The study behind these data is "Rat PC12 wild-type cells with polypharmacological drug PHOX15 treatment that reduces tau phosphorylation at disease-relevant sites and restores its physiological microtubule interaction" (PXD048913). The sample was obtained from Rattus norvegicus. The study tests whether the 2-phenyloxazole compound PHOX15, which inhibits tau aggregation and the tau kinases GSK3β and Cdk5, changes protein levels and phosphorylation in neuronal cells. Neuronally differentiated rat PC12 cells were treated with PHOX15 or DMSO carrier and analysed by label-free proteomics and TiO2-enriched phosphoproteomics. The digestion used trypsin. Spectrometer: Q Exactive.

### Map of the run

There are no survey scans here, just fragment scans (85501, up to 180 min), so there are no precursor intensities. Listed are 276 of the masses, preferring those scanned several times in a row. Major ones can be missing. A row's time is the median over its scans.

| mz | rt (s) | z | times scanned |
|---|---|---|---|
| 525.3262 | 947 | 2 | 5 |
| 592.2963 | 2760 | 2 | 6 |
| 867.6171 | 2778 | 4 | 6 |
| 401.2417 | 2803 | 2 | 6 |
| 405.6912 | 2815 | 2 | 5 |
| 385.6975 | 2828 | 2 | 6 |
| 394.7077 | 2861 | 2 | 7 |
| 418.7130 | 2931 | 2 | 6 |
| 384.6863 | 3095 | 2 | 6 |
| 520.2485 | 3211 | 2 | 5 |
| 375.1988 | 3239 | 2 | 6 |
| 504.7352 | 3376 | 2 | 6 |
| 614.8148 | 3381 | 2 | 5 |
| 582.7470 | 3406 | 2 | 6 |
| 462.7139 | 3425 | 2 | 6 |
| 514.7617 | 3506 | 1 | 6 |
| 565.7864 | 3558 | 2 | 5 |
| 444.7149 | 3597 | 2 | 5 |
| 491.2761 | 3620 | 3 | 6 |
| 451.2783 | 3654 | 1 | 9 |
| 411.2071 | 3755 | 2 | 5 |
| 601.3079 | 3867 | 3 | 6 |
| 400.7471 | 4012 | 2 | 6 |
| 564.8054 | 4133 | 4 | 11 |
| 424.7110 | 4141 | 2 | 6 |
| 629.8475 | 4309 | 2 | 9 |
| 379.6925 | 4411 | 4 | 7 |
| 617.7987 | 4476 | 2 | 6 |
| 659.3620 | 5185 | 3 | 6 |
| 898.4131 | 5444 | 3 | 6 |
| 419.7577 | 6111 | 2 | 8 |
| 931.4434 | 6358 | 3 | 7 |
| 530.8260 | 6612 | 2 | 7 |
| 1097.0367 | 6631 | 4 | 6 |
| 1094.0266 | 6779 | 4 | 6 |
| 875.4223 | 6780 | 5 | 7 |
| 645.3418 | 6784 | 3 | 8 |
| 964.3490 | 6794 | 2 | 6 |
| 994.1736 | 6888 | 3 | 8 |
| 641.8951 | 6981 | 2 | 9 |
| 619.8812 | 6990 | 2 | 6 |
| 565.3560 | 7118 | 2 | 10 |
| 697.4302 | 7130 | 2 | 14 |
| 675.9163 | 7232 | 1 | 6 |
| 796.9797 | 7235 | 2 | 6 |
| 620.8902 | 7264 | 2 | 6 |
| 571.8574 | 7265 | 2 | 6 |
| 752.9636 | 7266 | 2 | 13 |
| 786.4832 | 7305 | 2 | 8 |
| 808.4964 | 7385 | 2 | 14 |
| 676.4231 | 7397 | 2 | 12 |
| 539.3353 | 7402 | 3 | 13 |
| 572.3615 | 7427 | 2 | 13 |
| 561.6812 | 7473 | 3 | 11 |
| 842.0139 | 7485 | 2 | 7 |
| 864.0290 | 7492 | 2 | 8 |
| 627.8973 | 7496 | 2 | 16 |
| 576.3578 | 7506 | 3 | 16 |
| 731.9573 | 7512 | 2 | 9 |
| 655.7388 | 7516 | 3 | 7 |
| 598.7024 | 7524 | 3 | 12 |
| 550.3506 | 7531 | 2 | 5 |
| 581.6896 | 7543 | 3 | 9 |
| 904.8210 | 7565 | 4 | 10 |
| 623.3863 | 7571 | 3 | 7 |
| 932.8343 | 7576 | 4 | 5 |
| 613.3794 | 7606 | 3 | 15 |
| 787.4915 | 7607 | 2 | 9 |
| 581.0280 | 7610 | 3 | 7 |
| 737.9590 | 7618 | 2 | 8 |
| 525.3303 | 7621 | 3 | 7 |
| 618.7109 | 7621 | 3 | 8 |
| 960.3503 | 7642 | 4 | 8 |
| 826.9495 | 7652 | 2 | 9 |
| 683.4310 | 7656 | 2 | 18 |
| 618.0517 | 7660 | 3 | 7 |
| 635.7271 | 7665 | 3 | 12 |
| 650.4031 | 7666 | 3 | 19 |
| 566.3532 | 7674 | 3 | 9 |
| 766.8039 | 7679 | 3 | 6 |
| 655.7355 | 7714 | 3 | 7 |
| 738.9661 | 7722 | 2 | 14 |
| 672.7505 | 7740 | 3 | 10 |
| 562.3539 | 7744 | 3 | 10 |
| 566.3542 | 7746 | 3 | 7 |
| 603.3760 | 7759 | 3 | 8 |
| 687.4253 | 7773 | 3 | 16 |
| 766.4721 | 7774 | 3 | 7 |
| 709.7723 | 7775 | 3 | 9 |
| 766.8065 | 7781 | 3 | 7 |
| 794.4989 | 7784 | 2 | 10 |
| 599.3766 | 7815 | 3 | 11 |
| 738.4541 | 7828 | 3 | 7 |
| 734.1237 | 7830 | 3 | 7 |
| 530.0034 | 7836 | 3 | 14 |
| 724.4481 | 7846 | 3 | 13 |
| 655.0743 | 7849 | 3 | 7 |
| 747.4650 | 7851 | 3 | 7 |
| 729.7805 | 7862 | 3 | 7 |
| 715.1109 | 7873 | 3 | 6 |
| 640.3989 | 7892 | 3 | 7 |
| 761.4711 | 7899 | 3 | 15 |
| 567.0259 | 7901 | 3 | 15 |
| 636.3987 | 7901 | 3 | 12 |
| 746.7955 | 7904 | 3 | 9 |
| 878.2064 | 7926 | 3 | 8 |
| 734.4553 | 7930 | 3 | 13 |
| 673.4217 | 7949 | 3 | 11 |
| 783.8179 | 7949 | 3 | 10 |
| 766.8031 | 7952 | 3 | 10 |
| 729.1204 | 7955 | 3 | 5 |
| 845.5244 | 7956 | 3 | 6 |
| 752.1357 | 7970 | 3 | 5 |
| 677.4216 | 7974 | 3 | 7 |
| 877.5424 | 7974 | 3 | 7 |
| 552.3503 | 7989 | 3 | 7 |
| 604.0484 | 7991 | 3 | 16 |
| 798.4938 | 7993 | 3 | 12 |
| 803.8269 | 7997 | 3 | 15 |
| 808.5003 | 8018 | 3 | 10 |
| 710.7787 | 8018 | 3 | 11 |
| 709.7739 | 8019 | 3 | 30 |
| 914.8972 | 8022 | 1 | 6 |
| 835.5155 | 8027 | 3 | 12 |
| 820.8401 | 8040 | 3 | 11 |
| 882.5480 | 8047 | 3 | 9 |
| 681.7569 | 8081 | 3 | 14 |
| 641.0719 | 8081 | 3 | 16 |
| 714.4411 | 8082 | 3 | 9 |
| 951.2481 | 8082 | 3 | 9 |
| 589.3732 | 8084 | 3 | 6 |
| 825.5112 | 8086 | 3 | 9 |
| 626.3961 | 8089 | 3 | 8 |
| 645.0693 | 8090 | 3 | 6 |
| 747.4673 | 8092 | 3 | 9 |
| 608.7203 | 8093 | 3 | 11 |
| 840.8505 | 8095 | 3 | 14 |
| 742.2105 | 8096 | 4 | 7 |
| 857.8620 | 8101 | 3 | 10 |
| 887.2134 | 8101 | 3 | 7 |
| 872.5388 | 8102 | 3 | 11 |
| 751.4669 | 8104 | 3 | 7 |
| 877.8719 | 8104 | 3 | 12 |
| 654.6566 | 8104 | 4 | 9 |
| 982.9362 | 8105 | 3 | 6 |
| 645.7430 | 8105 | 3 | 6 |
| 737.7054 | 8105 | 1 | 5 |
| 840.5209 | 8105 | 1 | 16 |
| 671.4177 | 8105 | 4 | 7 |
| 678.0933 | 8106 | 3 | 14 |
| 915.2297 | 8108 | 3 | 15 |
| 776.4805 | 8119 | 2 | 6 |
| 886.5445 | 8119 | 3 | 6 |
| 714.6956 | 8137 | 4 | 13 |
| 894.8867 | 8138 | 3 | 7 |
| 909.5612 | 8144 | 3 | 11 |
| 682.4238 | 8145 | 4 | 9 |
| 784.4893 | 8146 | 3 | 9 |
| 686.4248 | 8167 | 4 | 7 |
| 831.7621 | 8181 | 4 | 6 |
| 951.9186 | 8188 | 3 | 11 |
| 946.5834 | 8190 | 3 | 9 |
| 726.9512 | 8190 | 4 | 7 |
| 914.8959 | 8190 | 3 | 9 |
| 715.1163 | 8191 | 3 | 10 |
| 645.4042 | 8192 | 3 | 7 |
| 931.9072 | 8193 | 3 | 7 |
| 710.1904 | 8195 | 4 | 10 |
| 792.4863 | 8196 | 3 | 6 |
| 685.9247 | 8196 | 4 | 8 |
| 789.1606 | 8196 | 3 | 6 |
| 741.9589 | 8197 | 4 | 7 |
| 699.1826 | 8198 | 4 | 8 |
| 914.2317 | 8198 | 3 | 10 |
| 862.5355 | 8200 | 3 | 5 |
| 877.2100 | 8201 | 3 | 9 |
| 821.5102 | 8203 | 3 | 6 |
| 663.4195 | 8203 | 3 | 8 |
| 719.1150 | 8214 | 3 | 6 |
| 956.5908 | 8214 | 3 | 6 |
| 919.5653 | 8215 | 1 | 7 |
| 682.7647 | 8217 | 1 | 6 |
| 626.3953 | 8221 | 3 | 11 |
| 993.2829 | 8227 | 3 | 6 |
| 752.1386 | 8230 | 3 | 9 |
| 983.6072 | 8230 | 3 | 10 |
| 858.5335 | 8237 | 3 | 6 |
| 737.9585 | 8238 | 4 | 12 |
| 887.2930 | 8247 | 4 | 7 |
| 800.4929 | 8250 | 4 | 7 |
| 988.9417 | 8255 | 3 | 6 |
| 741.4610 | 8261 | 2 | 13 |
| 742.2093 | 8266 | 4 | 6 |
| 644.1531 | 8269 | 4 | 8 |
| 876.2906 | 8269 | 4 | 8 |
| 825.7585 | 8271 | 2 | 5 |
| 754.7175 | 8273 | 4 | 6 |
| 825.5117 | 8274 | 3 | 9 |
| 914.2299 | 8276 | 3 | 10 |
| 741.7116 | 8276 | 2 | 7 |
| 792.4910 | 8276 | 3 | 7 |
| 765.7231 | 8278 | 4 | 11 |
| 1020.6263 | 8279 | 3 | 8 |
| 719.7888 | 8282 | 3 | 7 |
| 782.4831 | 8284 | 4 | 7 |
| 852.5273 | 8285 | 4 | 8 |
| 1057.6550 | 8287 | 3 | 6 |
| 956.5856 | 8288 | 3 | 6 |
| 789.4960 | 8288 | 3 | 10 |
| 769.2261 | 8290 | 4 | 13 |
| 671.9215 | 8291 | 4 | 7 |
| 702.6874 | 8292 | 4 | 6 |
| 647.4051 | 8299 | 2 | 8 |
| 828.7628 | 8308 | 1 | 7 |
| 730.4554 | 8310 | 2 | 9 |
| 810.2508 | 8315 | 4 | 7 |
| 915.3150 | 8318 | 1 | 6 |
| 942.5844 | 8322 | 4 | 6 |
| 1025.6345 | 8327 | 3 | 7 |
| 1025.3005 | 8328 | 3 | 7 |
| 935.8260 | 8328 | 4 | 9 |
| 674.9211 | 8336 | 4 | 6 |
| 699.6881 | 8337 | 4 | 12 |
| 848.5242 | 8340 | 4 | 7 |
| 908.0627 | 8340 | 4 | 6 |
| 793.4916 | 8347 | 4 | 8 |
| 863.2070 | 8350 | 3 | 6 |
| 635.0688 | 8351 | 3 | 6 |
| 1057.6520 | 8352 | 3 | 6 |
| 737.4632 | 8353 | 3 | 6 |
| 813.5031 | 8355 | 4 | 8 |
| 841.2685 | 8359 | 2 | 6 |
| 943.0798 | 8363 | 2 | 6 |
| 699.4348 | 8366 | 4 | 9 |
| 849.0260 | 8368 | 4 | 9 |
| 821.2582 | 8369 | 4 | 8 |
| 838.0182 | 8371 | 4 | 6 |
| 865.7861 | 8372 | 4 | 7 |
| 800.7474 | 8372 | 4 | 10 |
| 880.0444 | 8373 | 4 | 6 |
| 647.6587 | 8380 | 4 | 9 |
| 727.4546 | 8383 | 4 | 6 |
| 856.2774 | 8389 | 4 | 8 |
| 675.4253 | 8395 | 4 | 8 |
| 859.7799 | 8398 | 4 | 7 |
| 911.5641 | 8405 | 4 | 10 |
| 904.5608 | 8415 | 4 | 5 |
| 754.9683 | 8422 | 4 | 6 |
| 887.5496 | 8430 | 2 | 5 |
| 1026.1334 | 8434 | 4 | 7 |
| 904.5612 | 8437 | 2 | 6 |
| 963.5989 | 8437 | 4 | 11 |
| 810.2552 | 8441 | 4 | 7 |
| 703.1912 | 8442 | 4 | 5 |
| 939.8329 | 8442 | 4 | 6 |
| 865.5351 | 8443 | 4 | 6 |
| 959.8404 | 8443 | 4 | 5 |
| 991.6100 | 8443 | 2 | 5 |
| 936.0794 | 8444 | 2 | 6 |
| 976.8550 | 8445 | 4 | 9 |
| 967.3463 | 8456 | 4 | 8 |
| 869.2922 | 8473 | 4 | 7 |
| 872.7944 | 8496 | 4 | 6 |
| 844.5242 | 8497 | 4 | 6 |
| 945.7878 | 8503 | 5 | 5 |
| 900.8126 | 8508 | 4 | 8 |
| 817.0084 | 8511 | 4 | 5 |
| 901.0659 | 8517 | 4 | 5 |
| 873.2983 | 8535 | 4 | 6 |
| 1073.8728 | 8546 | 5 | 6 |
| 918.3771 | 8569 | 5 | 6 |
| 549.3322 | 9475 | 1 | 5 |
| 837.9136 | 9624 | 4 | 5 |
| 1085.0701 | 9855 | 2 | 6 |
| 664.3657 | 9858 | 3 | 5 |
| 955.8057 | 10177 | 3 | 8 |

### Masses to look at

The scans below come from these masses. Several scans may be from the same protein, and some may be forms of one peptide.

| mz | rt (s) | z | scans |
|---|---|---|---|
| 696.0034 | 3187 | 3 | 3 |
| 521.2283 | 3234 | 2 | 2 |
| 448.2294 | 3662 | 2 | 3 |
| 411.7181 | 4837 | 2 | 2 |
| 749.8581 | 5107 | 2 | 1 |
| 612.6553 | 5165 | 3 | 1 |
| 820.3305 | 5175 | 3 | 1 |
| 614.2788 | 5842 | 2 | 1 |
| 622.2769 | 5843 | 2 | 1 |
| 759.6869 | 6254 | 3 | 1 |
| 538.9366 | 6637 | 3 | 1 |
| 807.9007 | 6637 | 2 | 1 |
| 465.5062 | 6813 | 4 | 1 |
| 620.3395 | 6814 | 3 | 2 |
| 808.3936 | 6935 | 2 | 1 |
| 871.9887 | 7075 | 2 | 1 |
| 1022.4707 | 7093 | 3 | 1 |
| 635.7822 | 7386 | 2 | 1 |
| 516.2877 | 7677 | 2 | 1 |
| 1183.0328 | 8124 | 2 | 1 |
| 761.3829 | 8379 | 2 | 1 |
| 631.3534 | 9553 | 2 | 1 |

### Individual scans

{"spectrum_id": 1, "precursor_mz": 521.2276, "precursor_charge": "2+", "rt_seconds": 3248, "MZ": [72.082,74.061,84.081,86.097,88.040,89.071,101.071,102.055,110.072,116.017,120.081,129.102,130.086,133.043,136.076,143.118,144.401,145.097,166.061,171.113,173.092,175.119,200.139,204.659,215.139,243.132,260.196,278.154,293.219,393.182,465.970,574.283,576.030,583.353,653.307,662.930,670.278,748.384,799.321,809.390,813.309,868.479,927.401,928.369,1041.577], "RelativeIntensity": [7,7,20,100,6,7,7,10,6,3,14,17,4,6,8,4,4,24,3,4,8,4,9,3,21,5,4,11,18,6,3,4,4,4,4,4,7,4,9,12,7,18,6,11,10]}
Rank 1: LEENYDMK
Certainty: 90%
Fragment ions:
| m/z | ion |
|---|---|
| 278.154 | y2 |
| 393.182 | y3 |
| 670.278 | y5 |
| 799.321 | y6 |
| 928.369 | y7 |
| 243.132 | b2 |
| 129.102 | y1-H2O |
| 130.086 | y1-NH3 |
| 215.139 | a2 |
| 84.081 | immonium K-NH3 |
| 86.097 | immonium L/I |
| 88.040 | immonium D |
| 102.055 | immonium E |
| 136.076 | immonium Y |

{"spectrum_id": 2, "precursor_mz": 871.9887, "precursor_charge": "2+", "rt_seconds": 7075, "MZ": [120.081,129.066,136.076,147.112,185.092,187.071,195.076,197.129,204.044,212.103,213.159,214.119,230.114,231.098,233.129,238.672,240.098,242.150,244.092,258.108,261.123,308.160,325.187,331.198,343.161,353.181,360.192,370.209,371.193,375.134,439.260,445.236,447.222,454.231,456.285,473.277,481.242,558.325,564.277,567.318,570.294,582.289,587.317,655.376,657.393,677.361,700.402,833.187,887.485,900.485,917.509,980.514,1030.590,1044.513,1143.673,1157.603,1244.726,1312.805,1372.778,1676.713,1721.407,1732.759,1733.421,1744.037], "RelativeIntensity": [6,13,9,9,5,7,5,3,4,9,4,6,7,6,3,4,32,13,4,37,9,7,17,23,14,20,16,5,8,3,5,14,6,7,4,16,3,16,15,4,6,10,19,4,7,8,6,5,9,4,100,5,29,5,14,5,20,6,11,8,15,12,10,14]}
Rank 1: EQLQTLIPYVLNPSK
Certainty: 99%
Fragment ions:
| m/z | ion |
|---|---|
| 147.112 | y1 |
| 331.198 | y3 |
| 445.236 | y4 |
| 558.325 | y5 |
| 657.393 | y6 |
| 917.509 | y8 |
| 1030.590 | y9 |
| 1143.673 | y10 |
| 1244.726 | y11 |
| 1372.778 | y12 |
| 258.108 | b2 |
| 371.193 | b3 |
| 900.485 | y8-NH3 |
| 240.098 | b2-H2O |
| 353.181 | b3-H2O |
| 481.242 | b4-H2O |
| 582.289 | b5-H2O |
| 230.114 | a2 |
| 185.092 | int(PS) |
| 212.103 | int(NP) |
| 213.159 | int(VL) |
| 233.129 | int(PY-CO) |
| 242.150 | int(QL) |
| 261.123 | int(PY) |
| 325.187 | int(LNP) |
| 360.192 | int(PYV) |
| 370.209 | int(QLQ) |
| 473.277 | int(IPYV) |
| 587.317 | int(PYVLN) |
| 136.076 | immonium Y |

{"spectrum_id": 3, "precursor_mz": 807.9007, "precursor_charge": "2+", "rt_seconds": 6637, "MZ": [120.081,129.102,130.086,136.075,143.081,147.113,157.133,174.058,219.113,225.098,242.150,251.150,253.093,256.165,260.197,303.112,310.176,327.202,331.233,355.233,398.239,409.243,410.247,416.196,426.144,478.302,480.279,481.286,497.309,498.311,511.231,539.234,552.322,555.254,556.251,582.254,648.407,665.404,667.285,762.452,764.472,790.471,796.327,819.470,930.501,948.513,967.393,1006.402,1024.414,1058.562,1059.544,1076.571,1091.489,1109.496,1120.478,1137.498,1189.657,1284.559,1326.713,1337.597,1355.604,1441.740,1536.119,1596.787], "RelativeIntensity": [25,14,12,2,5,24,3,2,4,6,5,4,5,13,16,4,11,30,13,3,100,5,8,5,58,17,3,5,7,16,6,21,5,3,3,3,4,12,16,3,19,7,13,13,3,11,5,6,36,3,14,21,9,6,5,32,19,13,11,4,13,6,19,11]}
Rank 1: (+42.01)-MDHLQEGNGIFALK
Certainty: 99%
Fragment ions:
| m/z | ion |
|---|---|
| 147.113 | y1 |
| 260.197 | y2 |
| 331.233 | y3 |
| 478.302 | y4 |
| 648.407 | y6 |
| 762.452 | y7 |
| 819.470 | y8 |
| 948.513 | y9 |
| 1076.571 | y10 |
| 1189.657 | y11 |
| 1326.713 | y12 |
| 1441.740 | y13 |
| 174.058 | b1 |
| 426.144 | b3 |
| 667.285 | b5 |
| 796.327 | b6 |
| 967.393 | b8 |
| 1024.414 | b9 |
| 1137.498 | b10 |
| 1284.559 | b11 |
| 1355.604 | b12 |
| 129.102 | y1-H2O |
| 130.086 | y1-NH3 |
| 930.501 | y9-H2O |
| 1058.562 | y10-H2O |
| 1059.544 | y10-NH3 |
| 1006.402 | b9-H2O |
| 1120.478 | b10-NH3 |
| 1337.597 | b12-H2O |
| 1109.496 | a10 |
| 219.113 | int(FA) |
| 225.098 | int(DH-CO) |
| 242.150 | int(LQ) |
| 251.150 | int(HL) |
| 253.093 | int(DH) |
| 120.081 | immonium F |

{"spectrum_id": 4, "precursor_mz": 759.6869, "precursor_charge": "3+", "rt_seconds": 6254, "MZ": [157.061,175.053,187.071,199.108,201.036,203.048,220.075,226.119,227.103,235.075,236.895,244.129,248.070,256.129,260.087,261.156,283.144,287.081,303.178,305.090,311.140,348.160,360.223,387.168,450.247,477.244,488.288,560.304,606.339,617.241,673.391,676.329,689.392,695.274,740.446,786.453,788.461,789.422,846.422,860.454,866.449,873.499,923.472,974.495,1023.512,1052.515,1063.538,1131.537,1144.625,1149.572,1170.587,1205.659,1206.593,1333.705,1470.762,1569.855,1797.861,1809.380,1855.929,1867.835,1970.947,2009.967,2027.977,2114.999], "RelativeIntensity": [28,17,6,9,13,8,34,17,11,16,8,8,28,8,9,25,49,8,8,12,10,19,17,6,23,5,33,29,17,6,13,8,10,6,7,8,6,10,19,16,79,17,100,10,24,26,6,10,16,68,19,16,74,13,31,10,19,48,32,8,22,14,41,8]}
Rank 1: C(+57.02)SGN(+0.98)GGGDVHQGFQSLLAEVNK picked at isotope +2
Certainty: 90%
Fragment ions:
| m/z | ion |
|---|---|
| 261.156 | y2 |
| 360.223 | y3 |
| 560.304 | y5 |
| 673.391 | y6 |
| 873.499 | y8 |
| 1205.659 | y11 |
| 1333.705 | y12 |
| 1470.762 | y13 |
| 1569.855 | y14 |
| 1855.929 | y18 |
| 1970.947 | y19 |
| 2027.977 | y20 |
| 2114.999 | y21 |
| 248.070 | b2 |
| 305.090 | b3 |
| 244.129 | y2-NH3 |
| 2009.967 | y20-H2O |
| 287.081 | b3-H2O |
| 220.075 | a2 |
| 260.087 | int(SGN(+0.98)) |

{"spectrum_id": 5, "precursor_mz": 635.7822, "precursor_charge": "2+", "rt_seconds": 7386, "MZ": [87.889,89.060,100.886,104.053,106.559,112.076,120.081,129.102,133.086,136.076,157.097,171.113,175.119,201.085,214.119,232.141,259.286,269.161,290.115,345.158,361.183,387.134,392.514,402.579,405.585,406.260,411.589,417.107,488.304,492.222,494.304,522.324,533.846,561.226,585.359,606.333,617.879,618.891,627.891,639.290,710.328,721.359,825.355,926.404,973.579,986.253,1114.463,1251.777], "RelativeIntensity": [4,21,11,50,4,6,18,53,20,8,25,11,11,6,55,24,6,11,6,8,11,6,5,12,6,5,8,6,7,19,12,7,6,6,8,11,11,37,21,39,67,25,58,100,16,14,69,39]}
Rank 1: (+43.01)-LGMTDAFMEGR
Certainty: 90%
Fragment ions:
| m/z | ion |
|---|---|
| 175.119 | y1 |
| 232.141 | y2 |
| 361.183 | y3 |
| 492.222 | y4 |
| 639.290 | y5 |
| 710.328 | y6 |
| 825.355 | y7 |
| 926.404 | y8 |
| 1114.463 | y10 |
| 157.097 | b1 |
| 214.119 | b2 |
| 345.158 | b3 |
| 129.102 | a1 |
| 290.115 | int(GMT) |
| 104.053 | immonium M |
| 120.081 | immonium F |

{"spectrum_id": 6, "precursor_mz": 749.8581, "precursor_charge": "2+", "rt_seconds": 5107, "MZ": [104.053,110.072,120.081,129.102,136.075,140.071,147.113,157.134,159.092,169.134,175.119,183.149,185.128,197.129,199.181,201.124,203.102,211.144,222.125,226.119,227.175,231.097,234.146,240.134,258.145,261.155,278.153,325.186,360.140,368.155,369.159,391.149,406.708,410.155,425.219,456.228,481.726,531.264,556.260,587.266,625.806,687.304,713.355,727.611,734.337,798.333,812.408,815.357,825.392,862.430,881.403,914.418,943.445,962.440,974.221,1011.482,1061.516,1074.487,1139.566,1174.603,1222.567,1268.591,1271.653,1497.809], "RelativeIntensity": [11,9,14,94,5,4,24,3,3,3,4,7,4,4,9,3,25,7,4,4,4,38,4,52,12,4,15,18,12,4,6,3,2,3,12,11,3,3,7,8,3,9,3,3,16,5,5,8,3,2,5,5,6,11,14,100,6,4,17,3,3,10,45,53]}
Rank 1: TEEKPVQMMFMK
Certainty: 99%
Fragment ions:
| m/z | ion |
|---|---|
| 147.113 | y1 |
| 278.153 | y2 |
| 425.219 | y3 |
| 556.260 | y4 |
| 687.304 | y5 |
| 815.357 | y6 |
| 914.418 | y7 |
| 1011.482 | y8 |
| 1139.566 | y9 |
| 1268.591 | y10 |
| 231.097 | b2 |
| 360.140 | b3 |
| 812.408 | b7 |
| 406.708 | b7^2 |
| 943.445 | b8 |
| 1074.487 | b9 |
| 129.102 | y1-H2O |
| 798.333 | y6-NH3 |
| 625.806 | y10-H2O^2 |
| 203.102 | a2 |
| 169.134 | int(PV-CO) |
| 197.129 | int(PV) |
| 240.134 | int(EK-H2O) |
| 258.145 | int(EK) |
| 325.186 | int(PVQ) |
| 410.155 | int(MMF) |
| 456.228 | int(PVQM) |
| 587.266 | int(PVQMM) |
| 734.337 | int(PVQMMF) |
| 104.053 | immonium M |
| 120.081 | immonium F |

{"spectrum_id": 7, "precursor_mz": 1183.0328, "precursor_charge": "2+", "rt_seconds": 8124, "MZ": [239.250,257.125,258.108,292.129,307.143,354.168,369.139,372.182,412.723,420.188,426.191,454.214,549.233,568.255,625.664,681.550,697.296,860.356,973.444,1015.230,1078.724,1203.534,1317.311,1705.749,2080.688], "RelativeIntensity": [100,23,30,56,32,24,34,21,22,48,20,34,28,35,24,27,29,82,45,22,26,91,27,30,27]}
Rank 1: YQQELEEEITELYENFC(+57.02)K
Certainty: 99%
Fragment ions:
| m/z | ion |
|---|---|
| 307.143 | y2 |
| 454.214 | y3 |
| 568.255 | y4 |
| 697.296 | y5 |
| 860.356 | y6 |
| 973.444 | y7 |
| 1203.534 | y9 |
| 292.129 | b2 |
| 420.188 | b3 |
| 549.233 | b4 |
| 257.125 | int(QQ) |
| 258.108 | int(QE) |

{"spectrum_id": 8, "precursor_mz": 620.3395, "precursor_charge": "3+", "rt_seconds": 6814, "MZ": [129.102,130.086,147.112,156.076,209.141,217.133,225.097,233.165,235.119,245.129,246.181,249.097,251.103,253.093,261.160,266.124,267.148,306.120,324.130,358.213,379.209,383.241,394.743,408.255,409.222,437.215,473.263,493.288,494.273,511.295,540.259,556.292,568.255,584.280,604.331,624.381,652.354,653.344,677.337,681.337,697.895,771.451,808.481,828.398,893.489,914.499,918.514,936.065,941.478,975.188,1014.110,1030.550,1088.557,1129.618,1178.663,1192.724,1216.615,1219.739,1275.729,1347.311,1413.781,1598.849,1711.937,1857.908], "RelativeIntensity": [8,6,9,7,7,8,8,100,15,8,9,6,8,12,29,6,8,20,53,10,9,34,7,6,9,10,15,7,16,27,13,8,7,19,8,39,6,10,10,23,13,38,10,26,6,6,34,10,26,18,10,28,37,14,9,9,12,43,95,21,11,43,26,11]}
Rank 1: FLADHPFLFFIQHVK
Certainty: 99%
Fragment ions:
| m/z | ion |
|---|---|
| 147.112 | y1 |
| 246.181 | y2 |
| 383.241 | y3 |
| 511.295 | y4 |
| 624.381 | y5 |
| 771.451 | y6 |
| 918.514 | y7 |
| 1178.663 | y9 |
| 1275.729 | y10 |
| 1598.849 | y13 |
| 1711.937 | y14 |
| 261.160 | b2 |
| 584.280 | b5 |
| 681.337 | b6 |
| 828.398 | b7 |
| 941.478 | b8 |
| 1088.557 | b9 |
| 129.102 | y1-H2O |
| 130.086 | y1-NH3 |
| 493.288 | y4-H2O |
| 494.273 | y4-NH3 |
| 233.165 | a2 |
| 653.344 | a6 |
| 217.133 | int(PF-CO) |
| 225.097 | int(DH-CO) |
| 235.119 | int(HP) |
| 245.129 | int(PF) |
| 253.093 | int(DH) |
| 266.124 | int(QH) |
| 324.130 | int(ADH) |
| 358.213 | int(PFL) |
| 379.209 | int(IQH) |
| 437.215 | int(LADH) |

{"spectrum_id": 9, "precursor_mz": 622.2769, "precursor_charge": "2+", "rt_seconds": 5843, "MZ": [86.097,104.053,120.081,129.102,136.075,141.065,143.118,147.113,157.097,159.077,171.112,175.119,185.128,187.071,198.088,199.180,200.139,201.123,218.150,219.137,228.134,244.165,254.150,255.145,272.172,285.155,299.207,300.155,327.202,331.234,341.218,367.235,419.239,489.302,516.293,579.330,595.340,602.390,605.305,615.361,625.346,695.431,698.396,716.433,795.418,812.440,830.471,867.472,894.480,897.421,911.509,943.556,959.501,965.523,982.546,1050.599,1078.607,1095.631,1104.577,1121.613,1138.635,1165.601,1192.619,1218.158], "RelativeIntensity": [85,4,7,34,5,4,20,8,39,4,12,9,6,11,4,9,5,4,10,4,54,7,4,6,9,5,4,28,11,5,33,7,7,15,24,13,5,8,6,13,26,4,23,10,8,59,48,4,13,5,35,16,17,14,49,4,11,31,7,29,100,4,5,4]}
Rank 1: LGMTDAFM(+15.99)EGR
Certainty: 40%
Next best: LGM(+15.99)TDAFMEGR - 20%
Too few site-determining ions to place the modification firmly.
Fragment ions (best match):
| m/z | ion |
|---|---|
| 175.119 | y1 |
| 171.112 | b2 |
| 143.118 | a2 |
| 86.097 | immonium L/I |
| 104.053 | immonium M |
| 120.081 | immonium F |
Further peaks fit a co-eluting peptide: ADLINNLGTIAK [z=2] - y1 147.113, b2 187.071, y2 218.150, b3 300.155, y3 331.234, y5 489.302, y6 602.390, y7 716.433, y8 830.471, y9 943.556

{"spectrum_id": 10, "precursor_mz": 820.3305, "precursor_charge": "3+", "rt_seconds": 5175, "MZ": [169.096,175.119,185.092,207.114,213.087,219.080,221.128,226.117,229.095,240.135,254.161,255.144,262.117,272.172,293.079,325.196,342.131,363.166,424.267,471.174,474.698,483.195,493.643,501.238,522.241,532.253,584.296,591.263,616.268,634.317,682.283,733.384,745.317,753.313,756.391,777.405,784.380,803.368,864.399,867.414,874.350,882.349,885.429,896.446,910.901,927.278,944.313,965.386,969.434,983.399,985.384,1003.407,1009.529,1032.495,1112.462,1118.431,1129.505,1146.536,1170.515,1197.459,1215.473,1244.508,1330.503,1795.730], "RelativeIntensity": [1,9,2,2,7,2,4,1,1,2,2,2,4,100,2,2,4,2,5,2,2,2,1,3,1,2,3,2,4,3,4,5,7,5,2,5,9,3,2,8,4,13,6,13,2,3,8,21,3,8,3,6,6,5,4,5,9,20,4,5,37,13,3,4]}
Rank 1: RVS(+79.97)VC(+57.02)AETFNPDEEEDNDPR
Certainty: 95%
Fragment ions:
| m/z | ion |
|---|---|
| 175.119 | y1 |
| 272.172 | y2 |
| 501.238 | y4 |
| 616.268 | y5 |
| 745.317 | y6 |
| 874.350 | y7 |
| 1003.407 | y8 |
| 1118.431 | y9 |
| 1215.473 | y10 |
| 522.241 | b4 |
| 682.283 | b5 |
| 753.313 | b6 |
| 882.349 | b7 |
| 983.399 | b8 |
| 1244.508 | b10 |
| 254.161 | y2-H2O |
| 255.144 | y2-NH3 |
| 985.384 | y8-H2O |
| 1197.459 | y10-H2O |
| 325.196 | b3-H3PO4 |
| 424.267 | b4-H3PO4 |
| 584.296 | b5-H3PO4 |
| 784.380 | b7-H3PO4 |
| 885.429 | b8-H3PO4 |
| 965.386 | b8-H2O |
| 483.195 | b8-H2O^2 |
| 1032.495 | b9-H3PO4 |
| 1112.462 | b9-H2O |
| 1146.536 | b10-H3PO4 |
| 185.092 | int(PD-CO) |
| 213.087 | int(PD) |
| 262.117 | int(FN) |
| 342.131 | int(PDE) |
| 363.166 | int(TFN) |
| 471.174 | int(PDEE) |

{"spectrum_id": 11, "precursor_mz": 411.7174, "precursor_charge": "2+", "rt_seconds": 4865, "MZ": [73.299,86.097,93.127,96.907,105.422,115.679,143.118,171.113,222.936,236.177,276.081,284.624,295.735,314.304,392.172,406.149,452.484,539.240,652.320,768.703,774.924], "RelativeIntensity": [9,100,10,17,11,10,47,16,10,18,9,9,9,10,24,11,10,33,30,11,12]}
Rank 1: GILFC(+57.02)GR
Certainty: 95%
Fragment ions:
| m/z | ion |
|---|---|
| 392.172 | y3 |
| 539.240 | y4 |
| 652.320 | y5 |
| 171.113 | b2 |
| 143.118 | a2 |
| 86.097 | immonium L/I |

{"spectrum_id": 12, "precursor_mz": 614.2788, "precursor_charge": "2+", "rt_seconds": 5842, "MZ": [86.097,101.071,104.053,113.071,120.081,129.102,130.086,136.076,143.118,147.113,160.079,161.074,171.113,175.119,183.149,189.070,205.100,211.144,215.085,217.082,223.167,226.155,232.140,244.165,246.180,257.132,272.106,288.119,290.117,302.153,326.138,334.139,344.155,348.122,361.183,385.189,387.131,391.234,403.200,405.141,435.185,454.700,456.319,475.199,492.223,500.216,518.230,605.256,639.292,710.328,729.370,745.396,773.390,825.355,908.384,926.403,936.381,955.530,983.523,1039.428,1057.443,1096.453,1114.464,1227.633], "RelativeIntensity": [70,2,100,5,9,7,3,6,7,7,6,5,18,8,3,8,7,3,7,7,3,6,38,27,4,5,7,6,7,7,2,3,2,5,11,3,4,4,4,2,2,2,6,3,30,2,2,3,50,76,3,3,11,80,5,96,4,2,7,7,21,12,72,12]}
Against scan 5, this peptide measures about 43.01 Da lighter. The peaks in common include scan 5's y2, y3, y4, y5, y6, y7, y8 and y10. Moved by the same mass: scan 5's b2 to 171.113, b3 to 302.153.
Rank 1: LGMTDAFMEGR
Certainty: 99%
Fragment ions:
| m/z | ion |
|---|---|
| 175.119 | y1 |
| 232.140 | y2 |
| 361.183 | y3 |
| 492.223 | y4 |
| 639.292 | y5 |
| 710.328 | y6 |
| 825.355 | y7 |
| 926.403 | y8 |
| 1057.443 | y9 |
| 1114.464 | y10 |
| 171.113 | b2 |
| 302.153 | b3 |
| 403.200 | b4 |
| 518.230 | b5 |
| 344.155 | y3-NH3 |
| 475.199 | y4-NH3 |
| 908.384 | y8-H2O |
| 454.700 | y8-H2O^2 |
| 1039.428 | y9-H2O |
| 1096.453 | y10-H2O |
| 385.189 | b4-H2O |
| 500.216 | b5-H2O |
| 143.118 | a2 |
| 161.074 | int(GM-CO) |
| 189.070 | int(GM) |
| 217.082 | int(TD) |
| 272.106 | int(GMT-H2O) |
| 288.119 | int(TDA) |
| 290.117 | int(GMT) |
| 334.139 | int(DAF) |
| 348.122 | int(MTD) |
| 405.141 | int(GMTD) |
| 435.185 | int(TDAF) |
| 86.097 | immonium L/I |
| 104.053 | immonium M |
| 120.081 | immonium F |

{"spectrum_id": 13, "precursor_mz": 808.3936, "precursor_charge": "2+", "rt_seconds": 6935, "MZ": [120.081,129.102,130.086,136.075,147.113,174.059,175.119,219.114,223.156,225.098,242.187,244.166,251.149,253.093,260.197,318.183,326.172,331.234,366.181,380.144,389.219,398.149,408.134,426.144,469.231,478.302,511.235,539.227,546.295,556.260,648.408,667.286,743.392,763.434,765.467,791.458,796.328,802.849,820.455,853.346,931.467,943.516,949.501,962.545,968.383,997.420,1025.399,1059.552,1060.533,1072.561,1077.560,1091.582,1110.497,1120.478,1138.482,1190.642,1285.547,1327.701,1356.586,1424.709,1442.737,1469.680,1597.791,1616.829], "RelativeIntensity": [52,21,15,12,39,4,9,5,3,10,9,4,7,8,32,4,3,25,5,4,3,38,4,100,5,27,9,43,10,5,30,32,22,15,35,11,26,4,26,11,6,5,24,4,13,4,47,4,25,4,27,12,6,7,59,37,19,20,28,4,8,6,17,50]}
Rank 1: (+43.01)-MDHLQEGNGIFALK
Certainty: 30%
Fragment ions:
| m/z | ion |
|---|---|
| 147.113 | y1 |
| 260.197 | y2 |
| 331.234 | y3 |
| 478.302 | y4 |
| 648.408 | y6 |
| 968.383 | b8 |
| 1025.399 | b9 |
| 1138.482 | b10 |
| 1285.547 | b11 |
| 1356.586 | b12 |
| 1469.680 | b13 |
| 129.102 | y1-H2O |
| 130.086 | y1-NH3 |
| 242.187 | y2-H2O |
| 1059.552 | y10-NH3 |
| 1424.709 | y13-NH3 |
| 1120.478 | b10-H2O |
| 1110.497 | a10 |
| 318.183 | int(GIF) |
| 389.219 | int(GIFA) |
| 120.081 | immonium F |

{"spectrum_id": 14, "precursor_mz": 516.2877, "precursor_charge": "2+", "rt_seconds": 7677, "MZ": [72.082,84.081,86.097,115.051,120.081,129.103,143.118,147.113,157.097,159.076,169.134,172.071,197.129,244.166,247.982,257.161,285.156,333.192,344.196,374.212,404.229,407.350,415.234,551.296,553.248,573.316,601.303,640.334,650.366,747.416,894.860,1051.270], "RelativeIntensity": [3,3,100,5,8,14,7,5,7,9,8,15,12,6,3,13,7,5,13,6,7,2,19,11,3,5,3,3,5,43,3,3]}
Rank 1: (+43.01)-AGIPVFAWK
Certainty: 85%
Fragment ions:
| m/z | ion |
|---|---|
| 147.113 | y1 |
| 333.192 | y2 |
| 404.229 | y3 |
| 551.296 | y4 |
| 650.366 | y5 |
| 747.416 | y6 |
| 374.212 | y6^2 |
| 115.051 | b1 |
| 172.071 | b2 |
| 285.156 | b3 |
| 129.103 | y1-H2O |
| 257.161 | a3 |
| 169.134 | int(PV-CO) |
| 197.129 | int(PV) |
| 344.196 | int(PVF) |
| 415.234 | int(PVFA) |
| 72.082 | immonium V |
| 84.081 | immonium K-NH3 |
| 86.097 | immonium L/I |
| 120.081 | immonium F |

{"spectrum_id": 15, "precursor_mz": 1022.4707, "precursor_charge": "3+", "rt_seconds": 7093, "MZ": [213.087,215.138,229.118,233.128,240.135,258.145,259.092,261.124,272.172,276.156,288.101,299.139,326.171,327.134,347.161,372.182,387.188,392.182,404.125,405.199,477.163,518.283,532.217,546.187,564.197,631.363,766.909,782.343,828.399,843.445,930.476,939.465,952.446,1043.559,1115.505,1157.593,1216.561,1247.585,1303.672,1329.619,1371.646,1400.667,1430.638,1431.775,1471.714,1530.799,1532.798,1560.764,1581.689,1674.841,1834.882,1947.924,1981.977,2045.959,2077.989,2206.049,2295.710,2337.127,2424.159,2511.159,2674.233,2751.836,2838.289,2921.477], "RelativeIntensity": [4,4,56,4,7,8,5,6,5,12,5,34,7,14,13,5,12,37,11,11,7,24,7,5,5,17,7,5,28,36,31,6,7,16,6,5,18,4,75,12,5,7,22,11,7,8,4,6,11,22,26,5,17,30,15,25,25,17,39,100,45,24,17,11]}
Rank 1: DIYYSSMEEIC(+57.02)GGEKPYLSPDILEEK
Certainty: 99%
Fragment ions:
| m/z | ion |
|---|---|
| 276.156 | y2 |
| 405.199 | y3 |
| 518.283 | y4 |
| 631.363 | y5 |
| 843.445 | y7 |
| 930.476 | y8 |
| 1043.559 | y9 |
| 1303.672 | y11 |
| 1431.775 | y12 |
| 1674.841 | y15 |
| 1834.882 | y16 |
| 2206.049 | y19 |
| 2337.127 | y20 |
| 2424.159 | y21 |
| 2511.159 | y22 |
| 2674.233 | y23 |
| 229.118 | b2 |
| 392.182 | b3 |
| 258.145 | y2-H2O |
| 387.188 | y3-H2O |
| 1247.585 | y22-NH3^2 |
| 213.087 | int(PD) |
| 233.128 | int(PY-CO) |
| 259.092 | int(EE) |
| 261.124 | int(PY) |
| 299.139 | int(YY-CO) |
| 326.171 | int(PDI) |
| 327.134 | int(YY) |
| 404.125 | int(C(+57.02)GGE) |
| 477.163 | int(SMEE) |

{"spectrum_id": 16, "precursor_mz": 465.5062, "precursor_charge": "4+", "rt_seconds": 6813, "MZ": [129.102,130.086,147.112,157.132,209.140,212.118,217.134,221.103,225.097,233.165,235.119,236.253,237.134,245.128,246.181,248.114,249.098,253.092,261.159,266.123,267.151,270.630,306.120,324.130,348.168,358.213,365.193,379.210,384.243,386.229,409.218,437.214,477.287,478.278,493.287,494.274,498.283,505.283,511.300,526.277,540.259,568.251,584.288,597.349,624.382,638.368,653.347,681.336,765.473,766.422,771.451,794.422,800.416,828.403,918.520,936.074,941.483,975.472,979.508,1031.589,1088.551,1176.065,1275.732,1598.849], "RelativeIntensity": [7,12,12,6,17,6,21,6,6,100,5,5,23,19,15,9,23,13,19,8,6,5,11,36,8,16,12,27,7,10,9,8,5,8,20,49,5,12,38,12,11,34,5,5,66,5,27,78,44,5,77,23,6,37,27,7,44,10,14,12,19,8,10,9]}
Same neutral mass as scan 8, in a different charge state and at about the same time. Shared peaks include scan 8's y1, y2, y4, y5, y6, y7, y10 and y13.
Rank 1: FLADHPFLFFIQHVK
Certainty: 99%
Fragment ions:
| m/z | ion |
|---|---|
| 147.112 | y1 |
| 246.181 | y2 |
| 511.300 | y4 |
| 624.382 | y5 |
| 771.451 | y6 |
| 386.229 | y6^2 |
| 918.520 | y7 |
| 1031.589 | y8 |
| 1275.732 | y10 |
| 638.368 | y10^2 |
| 1598.849 | y13 |
| 261.159 | b2 |
| 584.288 | b5 |
| 681.336 | b6 |
| 828.403 | b7 |
| 941.483 | b8 |
| 1088.551 | b9 |
| 129.102 | y1-H2O |
| 130.086 | y1-NH3 |
| 493.287 | y4-H2O |
| 494.274 | y4-NH3 |
| 233.165 | a2 |
| 209.140 | int(HV-CO) |
| 217.134 | int(PF-CO) |
| 225.097 | int(DH-CO) |
| 235.119 | int(HP) |
| 237.134 | int(HV) |
| 245.128 | int(PF) |
| 253.092 | int(DH) |
| 266.123 | int(QH) |
| 324.130 | int(ADH) |
| 358.213 | int(PFL) |
| 365.193 | int(QHV) |
| 379.210 | int(IQH) |
| 437.214 | int(LADH) |
| 478.278 | int(IQHV) |
| 505.283 | int(PFLF) |
| 526.277 | int(FIQH) |

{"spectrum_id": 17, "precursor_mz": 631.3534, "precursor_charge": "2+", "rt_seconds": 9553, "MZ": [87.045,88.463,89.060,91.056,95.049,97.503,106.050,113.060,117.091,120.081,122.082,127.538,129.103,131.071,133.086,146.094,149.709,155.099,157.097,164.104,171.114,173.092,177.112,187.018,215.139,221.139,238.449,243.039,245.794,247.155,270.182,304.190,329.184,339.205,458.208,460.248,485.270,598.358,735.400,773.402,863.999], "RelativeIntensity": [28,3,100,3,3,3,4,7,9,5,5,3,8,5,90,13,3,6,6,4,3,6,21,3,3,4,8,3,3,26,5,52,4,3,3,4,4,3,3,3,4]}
Rank 1: unassigned

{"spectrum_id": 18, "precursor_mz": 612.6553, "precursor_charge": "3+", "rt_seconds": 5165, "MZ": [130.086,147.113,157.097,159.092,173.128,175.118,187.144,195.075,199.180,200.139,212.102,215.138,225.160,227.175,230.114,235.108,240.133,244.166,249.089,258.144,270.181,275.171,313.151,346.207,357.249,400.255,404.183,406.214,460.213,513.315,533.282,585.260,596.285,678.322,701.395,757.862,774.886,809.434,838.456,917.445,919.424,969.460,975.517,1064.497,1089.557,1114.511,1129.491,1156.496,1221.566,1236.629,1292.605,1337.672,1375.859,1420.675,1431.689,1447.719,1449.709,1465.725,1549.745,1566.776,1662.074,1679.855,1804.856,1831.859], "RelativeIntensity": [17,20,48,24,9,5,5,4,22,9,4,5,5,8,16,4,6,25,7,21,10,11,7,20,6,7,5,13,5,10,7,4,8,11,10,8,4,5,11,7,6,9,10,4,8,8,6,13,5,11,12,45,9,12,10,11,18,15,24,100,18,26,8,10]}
Rank 1: (+43.01)-LITQTFNHHNQLAQK
Certainty: 90%
Fragment ions:
| m/z | ion |
|---|---|
| 147.113 | y1 |
| 275.171 | y2 |
| 346.207 | y3 |
| 701.395 | y6 |
| 838.456 | y7 |
| 975.517 | y8 |
| 1089.557 | y9 |
| 1236.629 | y10 |
| 1337.672 | y11 |
| 1465.725 | y12 |
| 1566.776 | y13 |
| 1679.855 | y14 |
| 157.097 | b1 |
| 270.181 | b2 |
| 130.086 | y1-NH3 |
| 258.144 | y2-NH3 |
| 1447.719 | y12-H2O |
| 1549.745 | y13-NH3 |
| 774.886 | y13-H2O^2 |
| 187.144 | int(IT-CO) |
| 212.102 | int(TQ-H2O) |
| 215.138 | int(IT) |
| 230.114 | int(TQ) |

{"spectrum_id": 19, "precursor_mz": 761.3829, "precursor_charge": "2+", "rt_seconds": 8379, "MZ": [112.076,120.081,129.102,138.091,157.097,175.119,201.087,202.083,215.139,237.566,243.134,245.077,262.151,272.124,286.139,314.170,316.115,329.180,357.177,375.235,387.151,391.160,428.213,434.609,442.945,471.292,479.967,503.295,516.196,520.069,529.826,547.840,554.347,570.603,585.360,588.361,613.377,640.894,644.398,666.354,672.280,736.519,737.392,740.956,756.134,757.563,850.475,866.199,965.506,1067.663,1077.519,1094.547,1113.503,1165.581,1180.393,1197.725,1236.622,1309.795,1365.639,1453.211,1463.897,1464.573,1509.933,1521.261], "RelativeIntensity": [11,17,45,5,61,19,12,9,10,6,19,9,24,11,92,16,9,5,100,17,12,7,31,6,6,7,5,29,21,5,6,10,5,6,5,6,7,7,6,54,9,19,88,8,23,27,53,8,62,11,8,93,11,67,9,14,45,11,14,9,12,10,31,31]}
Rank 1: (+43.01)-LEAAEDIAYQLSR
Certainty: 90%
Fragment ions:
| m/z | ion |
|---|---|
| 175.119 | y1 |
| 262.151 | y2 |
| 375.235 | y3 |
| 503.295 | y4 |
| 666.354 | y5 |
| 737.392 | y6 |
| 850.475 | y7 |
| 965.506 | y8 |
| 1094.547 | y9 |
| 1165.581 | y10 |
| 1236.622 | y11 |
| 157.097 | b1 |
| 286.139 | b2 |
| 357.177 | b3 |
| 428.213 | b4 |
| 672.280 | b6 |
| 1077.519 | y9-NH3 |
| 129.102 | a1 |
| 329.180 | a3 |
| 201.087 | int(EA) |
| 245.077 | int(ED) |
| 272.124 | int(EAA) |
| 316.115 | int(AED) |
| 387.151 | int(AAED) |

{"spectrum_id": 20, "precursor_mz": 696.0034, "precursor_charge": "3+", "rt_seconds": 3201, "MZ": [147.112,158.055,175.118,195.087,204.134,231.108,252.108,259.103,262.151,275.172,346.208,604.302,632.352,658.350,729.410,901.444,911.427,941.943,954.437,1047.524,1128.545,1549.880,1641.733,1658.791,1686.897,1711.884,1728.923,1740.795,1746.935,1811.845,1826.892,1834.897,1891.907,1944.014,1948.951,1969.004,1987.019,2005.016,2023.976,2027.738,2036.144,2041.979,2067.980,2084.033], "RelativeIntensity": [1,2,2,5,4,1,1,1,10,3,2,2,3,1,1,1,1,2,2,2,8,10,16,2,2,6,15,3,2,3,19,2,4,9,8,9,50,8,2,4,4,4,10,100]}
Rank 1: HGGPADEERHVGDLGNVAAGK
Certainty: 90%
Fragment ions:
| m/z | ion |
|---|---|
| 147.112 | y1 |
| 204.134 | y2 |
| 275.172 | y3 |
| 346.208 | y4 |
| 1834.897 | y18 |
| 1891.907 | y19 |
| 1948.951 | y20 |
| 195.087 | b2 |
| 252.108 | b3 |
| 1641.733 | b16 |
| 1740.795 | b17 |
| 1811.845 | b18 |
| 941.943 | b19^2 |

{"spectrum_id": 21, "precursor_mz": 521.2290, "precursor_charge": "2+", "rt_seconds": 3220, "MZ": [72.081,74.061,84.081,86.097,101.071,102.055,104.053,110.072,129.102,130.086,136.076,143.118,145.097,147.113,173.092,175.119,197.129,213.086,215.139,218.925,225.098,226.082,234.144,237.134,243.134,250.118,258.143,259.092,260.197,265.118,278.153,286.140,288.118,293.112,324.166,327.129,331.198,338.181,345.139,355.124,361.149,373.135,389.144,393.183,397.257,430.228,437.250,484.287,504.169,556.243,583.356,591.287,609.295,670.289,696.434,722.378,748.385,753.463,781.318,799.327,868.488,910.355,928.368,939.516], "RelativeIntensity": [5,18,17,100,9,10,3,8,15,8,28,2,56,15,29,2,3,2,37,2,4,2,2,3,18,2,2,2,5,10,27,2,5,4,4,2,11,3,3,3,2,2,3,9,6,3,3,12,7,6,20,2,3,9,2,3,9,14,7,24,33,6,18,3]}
Same precursor as scan 1 and at about the same time. Shared peaks include scan 1's b2, y2, y3, y5, y6 and y7.
Rank 1: LEENYDMK
Certainty: 99%
Fragment ions:
| m/z | ion |
|---|---|
| 147.113 | y1 |
| 278.153 | y2 |
| 393.183 | y3 |
| 556.243 | y4 |
| 670.289 | y5 |
| 799.327 | y6 |
| 928.368 | y7 |
| 243.134 | b2 |
| 129.102 | y1-H2O |
| 130.086 | y1-NH3 |
| 327.129 | y5-NH3^2 |
| 781.318 | y6-H2O |
| 910.355 | y7-H2O |
| 215.139 | a2 |
| 259.092 | int(EE) |
| 355.124 | int(EEN-H2O) |
| 373.135 | int(EEN) |
| 84.081 | immonium K-NH3 |
| 86.097 | immonium L/I |
| 102.055 | immonium E |
| 104.053 | immonium M |
| 136.076 | immonium Y |
Further peaks fit a co-eluting peptide: TADGIVSHLK [z=2] - b2 173.092, y2 260.197, b3 288.118, b4 345.139, y3 397.257, y4 484.287, y5 583.356, y7 753.463, y8 868.488

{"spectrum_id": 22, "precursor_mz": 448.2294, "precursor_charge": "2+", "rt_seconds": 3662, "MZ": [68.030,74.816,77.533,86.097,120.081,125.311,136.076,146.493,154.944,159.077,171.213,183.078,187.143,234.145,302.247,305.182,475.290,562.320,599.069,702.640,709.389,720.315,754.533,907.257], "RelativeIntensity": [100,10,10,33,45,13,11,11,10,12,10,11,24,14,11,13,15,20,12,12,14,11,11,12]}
Rank 1: ADFSGIASK
Certainty: 99%
Fragment ions:
| m/z | ion |
|---|---|
| 234.145 | y2 |
| 305.182 | y3 |
| 475.290 | y5 |
| 562.320 | y6 |
| 709.389 | y7 |
| 159.077 | a2 |
| 86.097 | immonium L/I |
| 120.081 | immonium F |

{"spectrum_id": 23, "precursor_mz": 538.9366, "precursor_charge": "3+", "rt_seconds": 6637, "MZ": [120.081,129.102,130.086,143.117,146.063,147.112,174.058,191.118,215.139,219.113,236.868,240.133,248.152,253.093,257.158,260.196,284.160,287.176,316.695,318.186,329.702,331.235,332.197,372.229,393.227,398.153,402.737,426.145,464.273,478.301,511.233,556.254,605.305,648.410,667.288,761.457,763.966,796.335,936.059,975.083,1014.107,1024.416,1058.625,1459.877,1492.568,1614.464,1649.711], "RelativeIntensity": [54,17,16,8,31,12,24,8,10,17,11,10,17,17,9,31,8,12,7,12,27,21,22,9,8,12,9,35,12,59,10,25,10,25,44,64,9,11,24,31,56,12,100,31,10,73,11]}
Same neutral mass as scan 3, at another charge and at about the same time. The peaks in common include scan 3's b5, b6, b9, y1, y2, y3, y4 and y6.
Rank 1: (+42.01)-MDHLQEGNGIFALK
Certainty: 99%
Fragment ions:
| m/z | ion |
|---|---|
| 147.112 | y1 |
| 260.196 | y2 |
| 331.235 | y3 |
| 478.301 | y4 |
| 648.410 | y6 |
| 174.058 | b1 |
| 426.145 | b3 |
| 667.288 | b5 |
| 796.335 | b6 |
| 1024.416 | b9 |
| 129.102 | y1-H2O |
| 130.086 | y1-NH3 |
| 146.063 | a1 |
| 398.153 | a3 |
| 332.197 | int(IFA) |
| 120.081 | immonium F |

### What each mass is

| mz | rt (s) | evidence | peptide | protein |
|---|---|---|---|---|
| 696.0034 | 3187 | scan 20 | HGGPADEERHVGDLGNVAAGK | Sod1 |
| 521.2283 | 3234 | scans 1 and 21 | LEENYDMK | Serpinb6a |
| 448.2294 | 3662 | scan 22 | ADFSGIASK | Serpinb6a |
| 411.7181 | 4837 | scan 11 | GILFC(+57.02)GR | Serpinb6a |
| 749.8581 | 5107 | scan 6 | TEEKPVQMMFMK | Serpinb6a |
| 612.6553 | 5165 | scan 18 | (+43.01)-LITQTFNHHNQLAQK | Nudc |
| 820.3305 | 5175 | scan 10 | RVS(+79.97)VC(+57.02)AETFNPDEEEDNDPR | Prkar2a |
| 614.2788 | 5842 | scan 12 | LGMTDAFMEGR | Serpinb6a |
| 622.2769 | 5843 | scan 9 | LGMTDAFM(+15.99)EGR (only a guess) | Serpinb6a, if the peptide is right |
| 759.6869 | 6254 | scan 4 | C(+57.02)SGN(+0.98)GGGDVHQGFQSLLAEVNK picked at isotope +2 | Serpinb6a |
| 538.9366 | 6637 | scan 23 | (+42.01)-MDHLQEGNGIFALK | Serpinb6a |
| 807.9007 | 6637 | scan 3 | (+42.01)-MDHLQEGNGIFALK | Serpinb6a |
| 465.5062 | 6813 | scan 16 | FLADHPFLFFIQHVK | Serpinb6a |
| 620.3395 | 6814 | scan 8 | FLADHPFLFFIQHVK | Serpinb6a |
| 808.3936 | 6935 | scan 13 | (+43.01)-MDHLQEGNGIFALK (only a guess) | Serpinb6a, if the peptide is right |
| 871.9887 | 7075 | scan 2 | EQLQTLIPYVLNPSK | Atl3 |
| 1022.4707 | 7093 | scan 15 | DIYYSSMEEIC(+57.02)GGEKPYLSPDILEEK | Atl3 |
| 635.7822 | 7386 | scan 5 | (+43.01)-LGMTDAFMEGR | Serpinb6a |
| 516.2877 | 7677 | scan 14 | (+43.01)-AGIPVFAWK | Ahcy |
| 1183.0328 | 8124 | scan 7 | YQQELEEEITELYENFC(+57.02)K | Atl3 |
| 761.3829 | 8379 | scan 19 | (+43.01)-LEAAEDIAYQLSR | Phb1 |
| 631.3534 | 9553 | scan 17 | no label | - |

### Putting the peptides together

- Scans 1, 3, 4, 5, 6, 8, 11, 12, 16, 21, 22 and 23: 8 peptides of Serpin B6 (Serpinb6a, A0ABK0LM84). These scans cover residues 65-78, 126-147, 258-269, 342-349, 355-374, 416-430 and 433-439 of its 443 residues. Scans 9 and 13 may belong here too.
- Scans 2, 7 and 15: 3 peptides of Atlastin-3 (Atl3, Q0ZHH6). These scans cover residues 292-306, 361-386 and 413-430 of its 541 residues.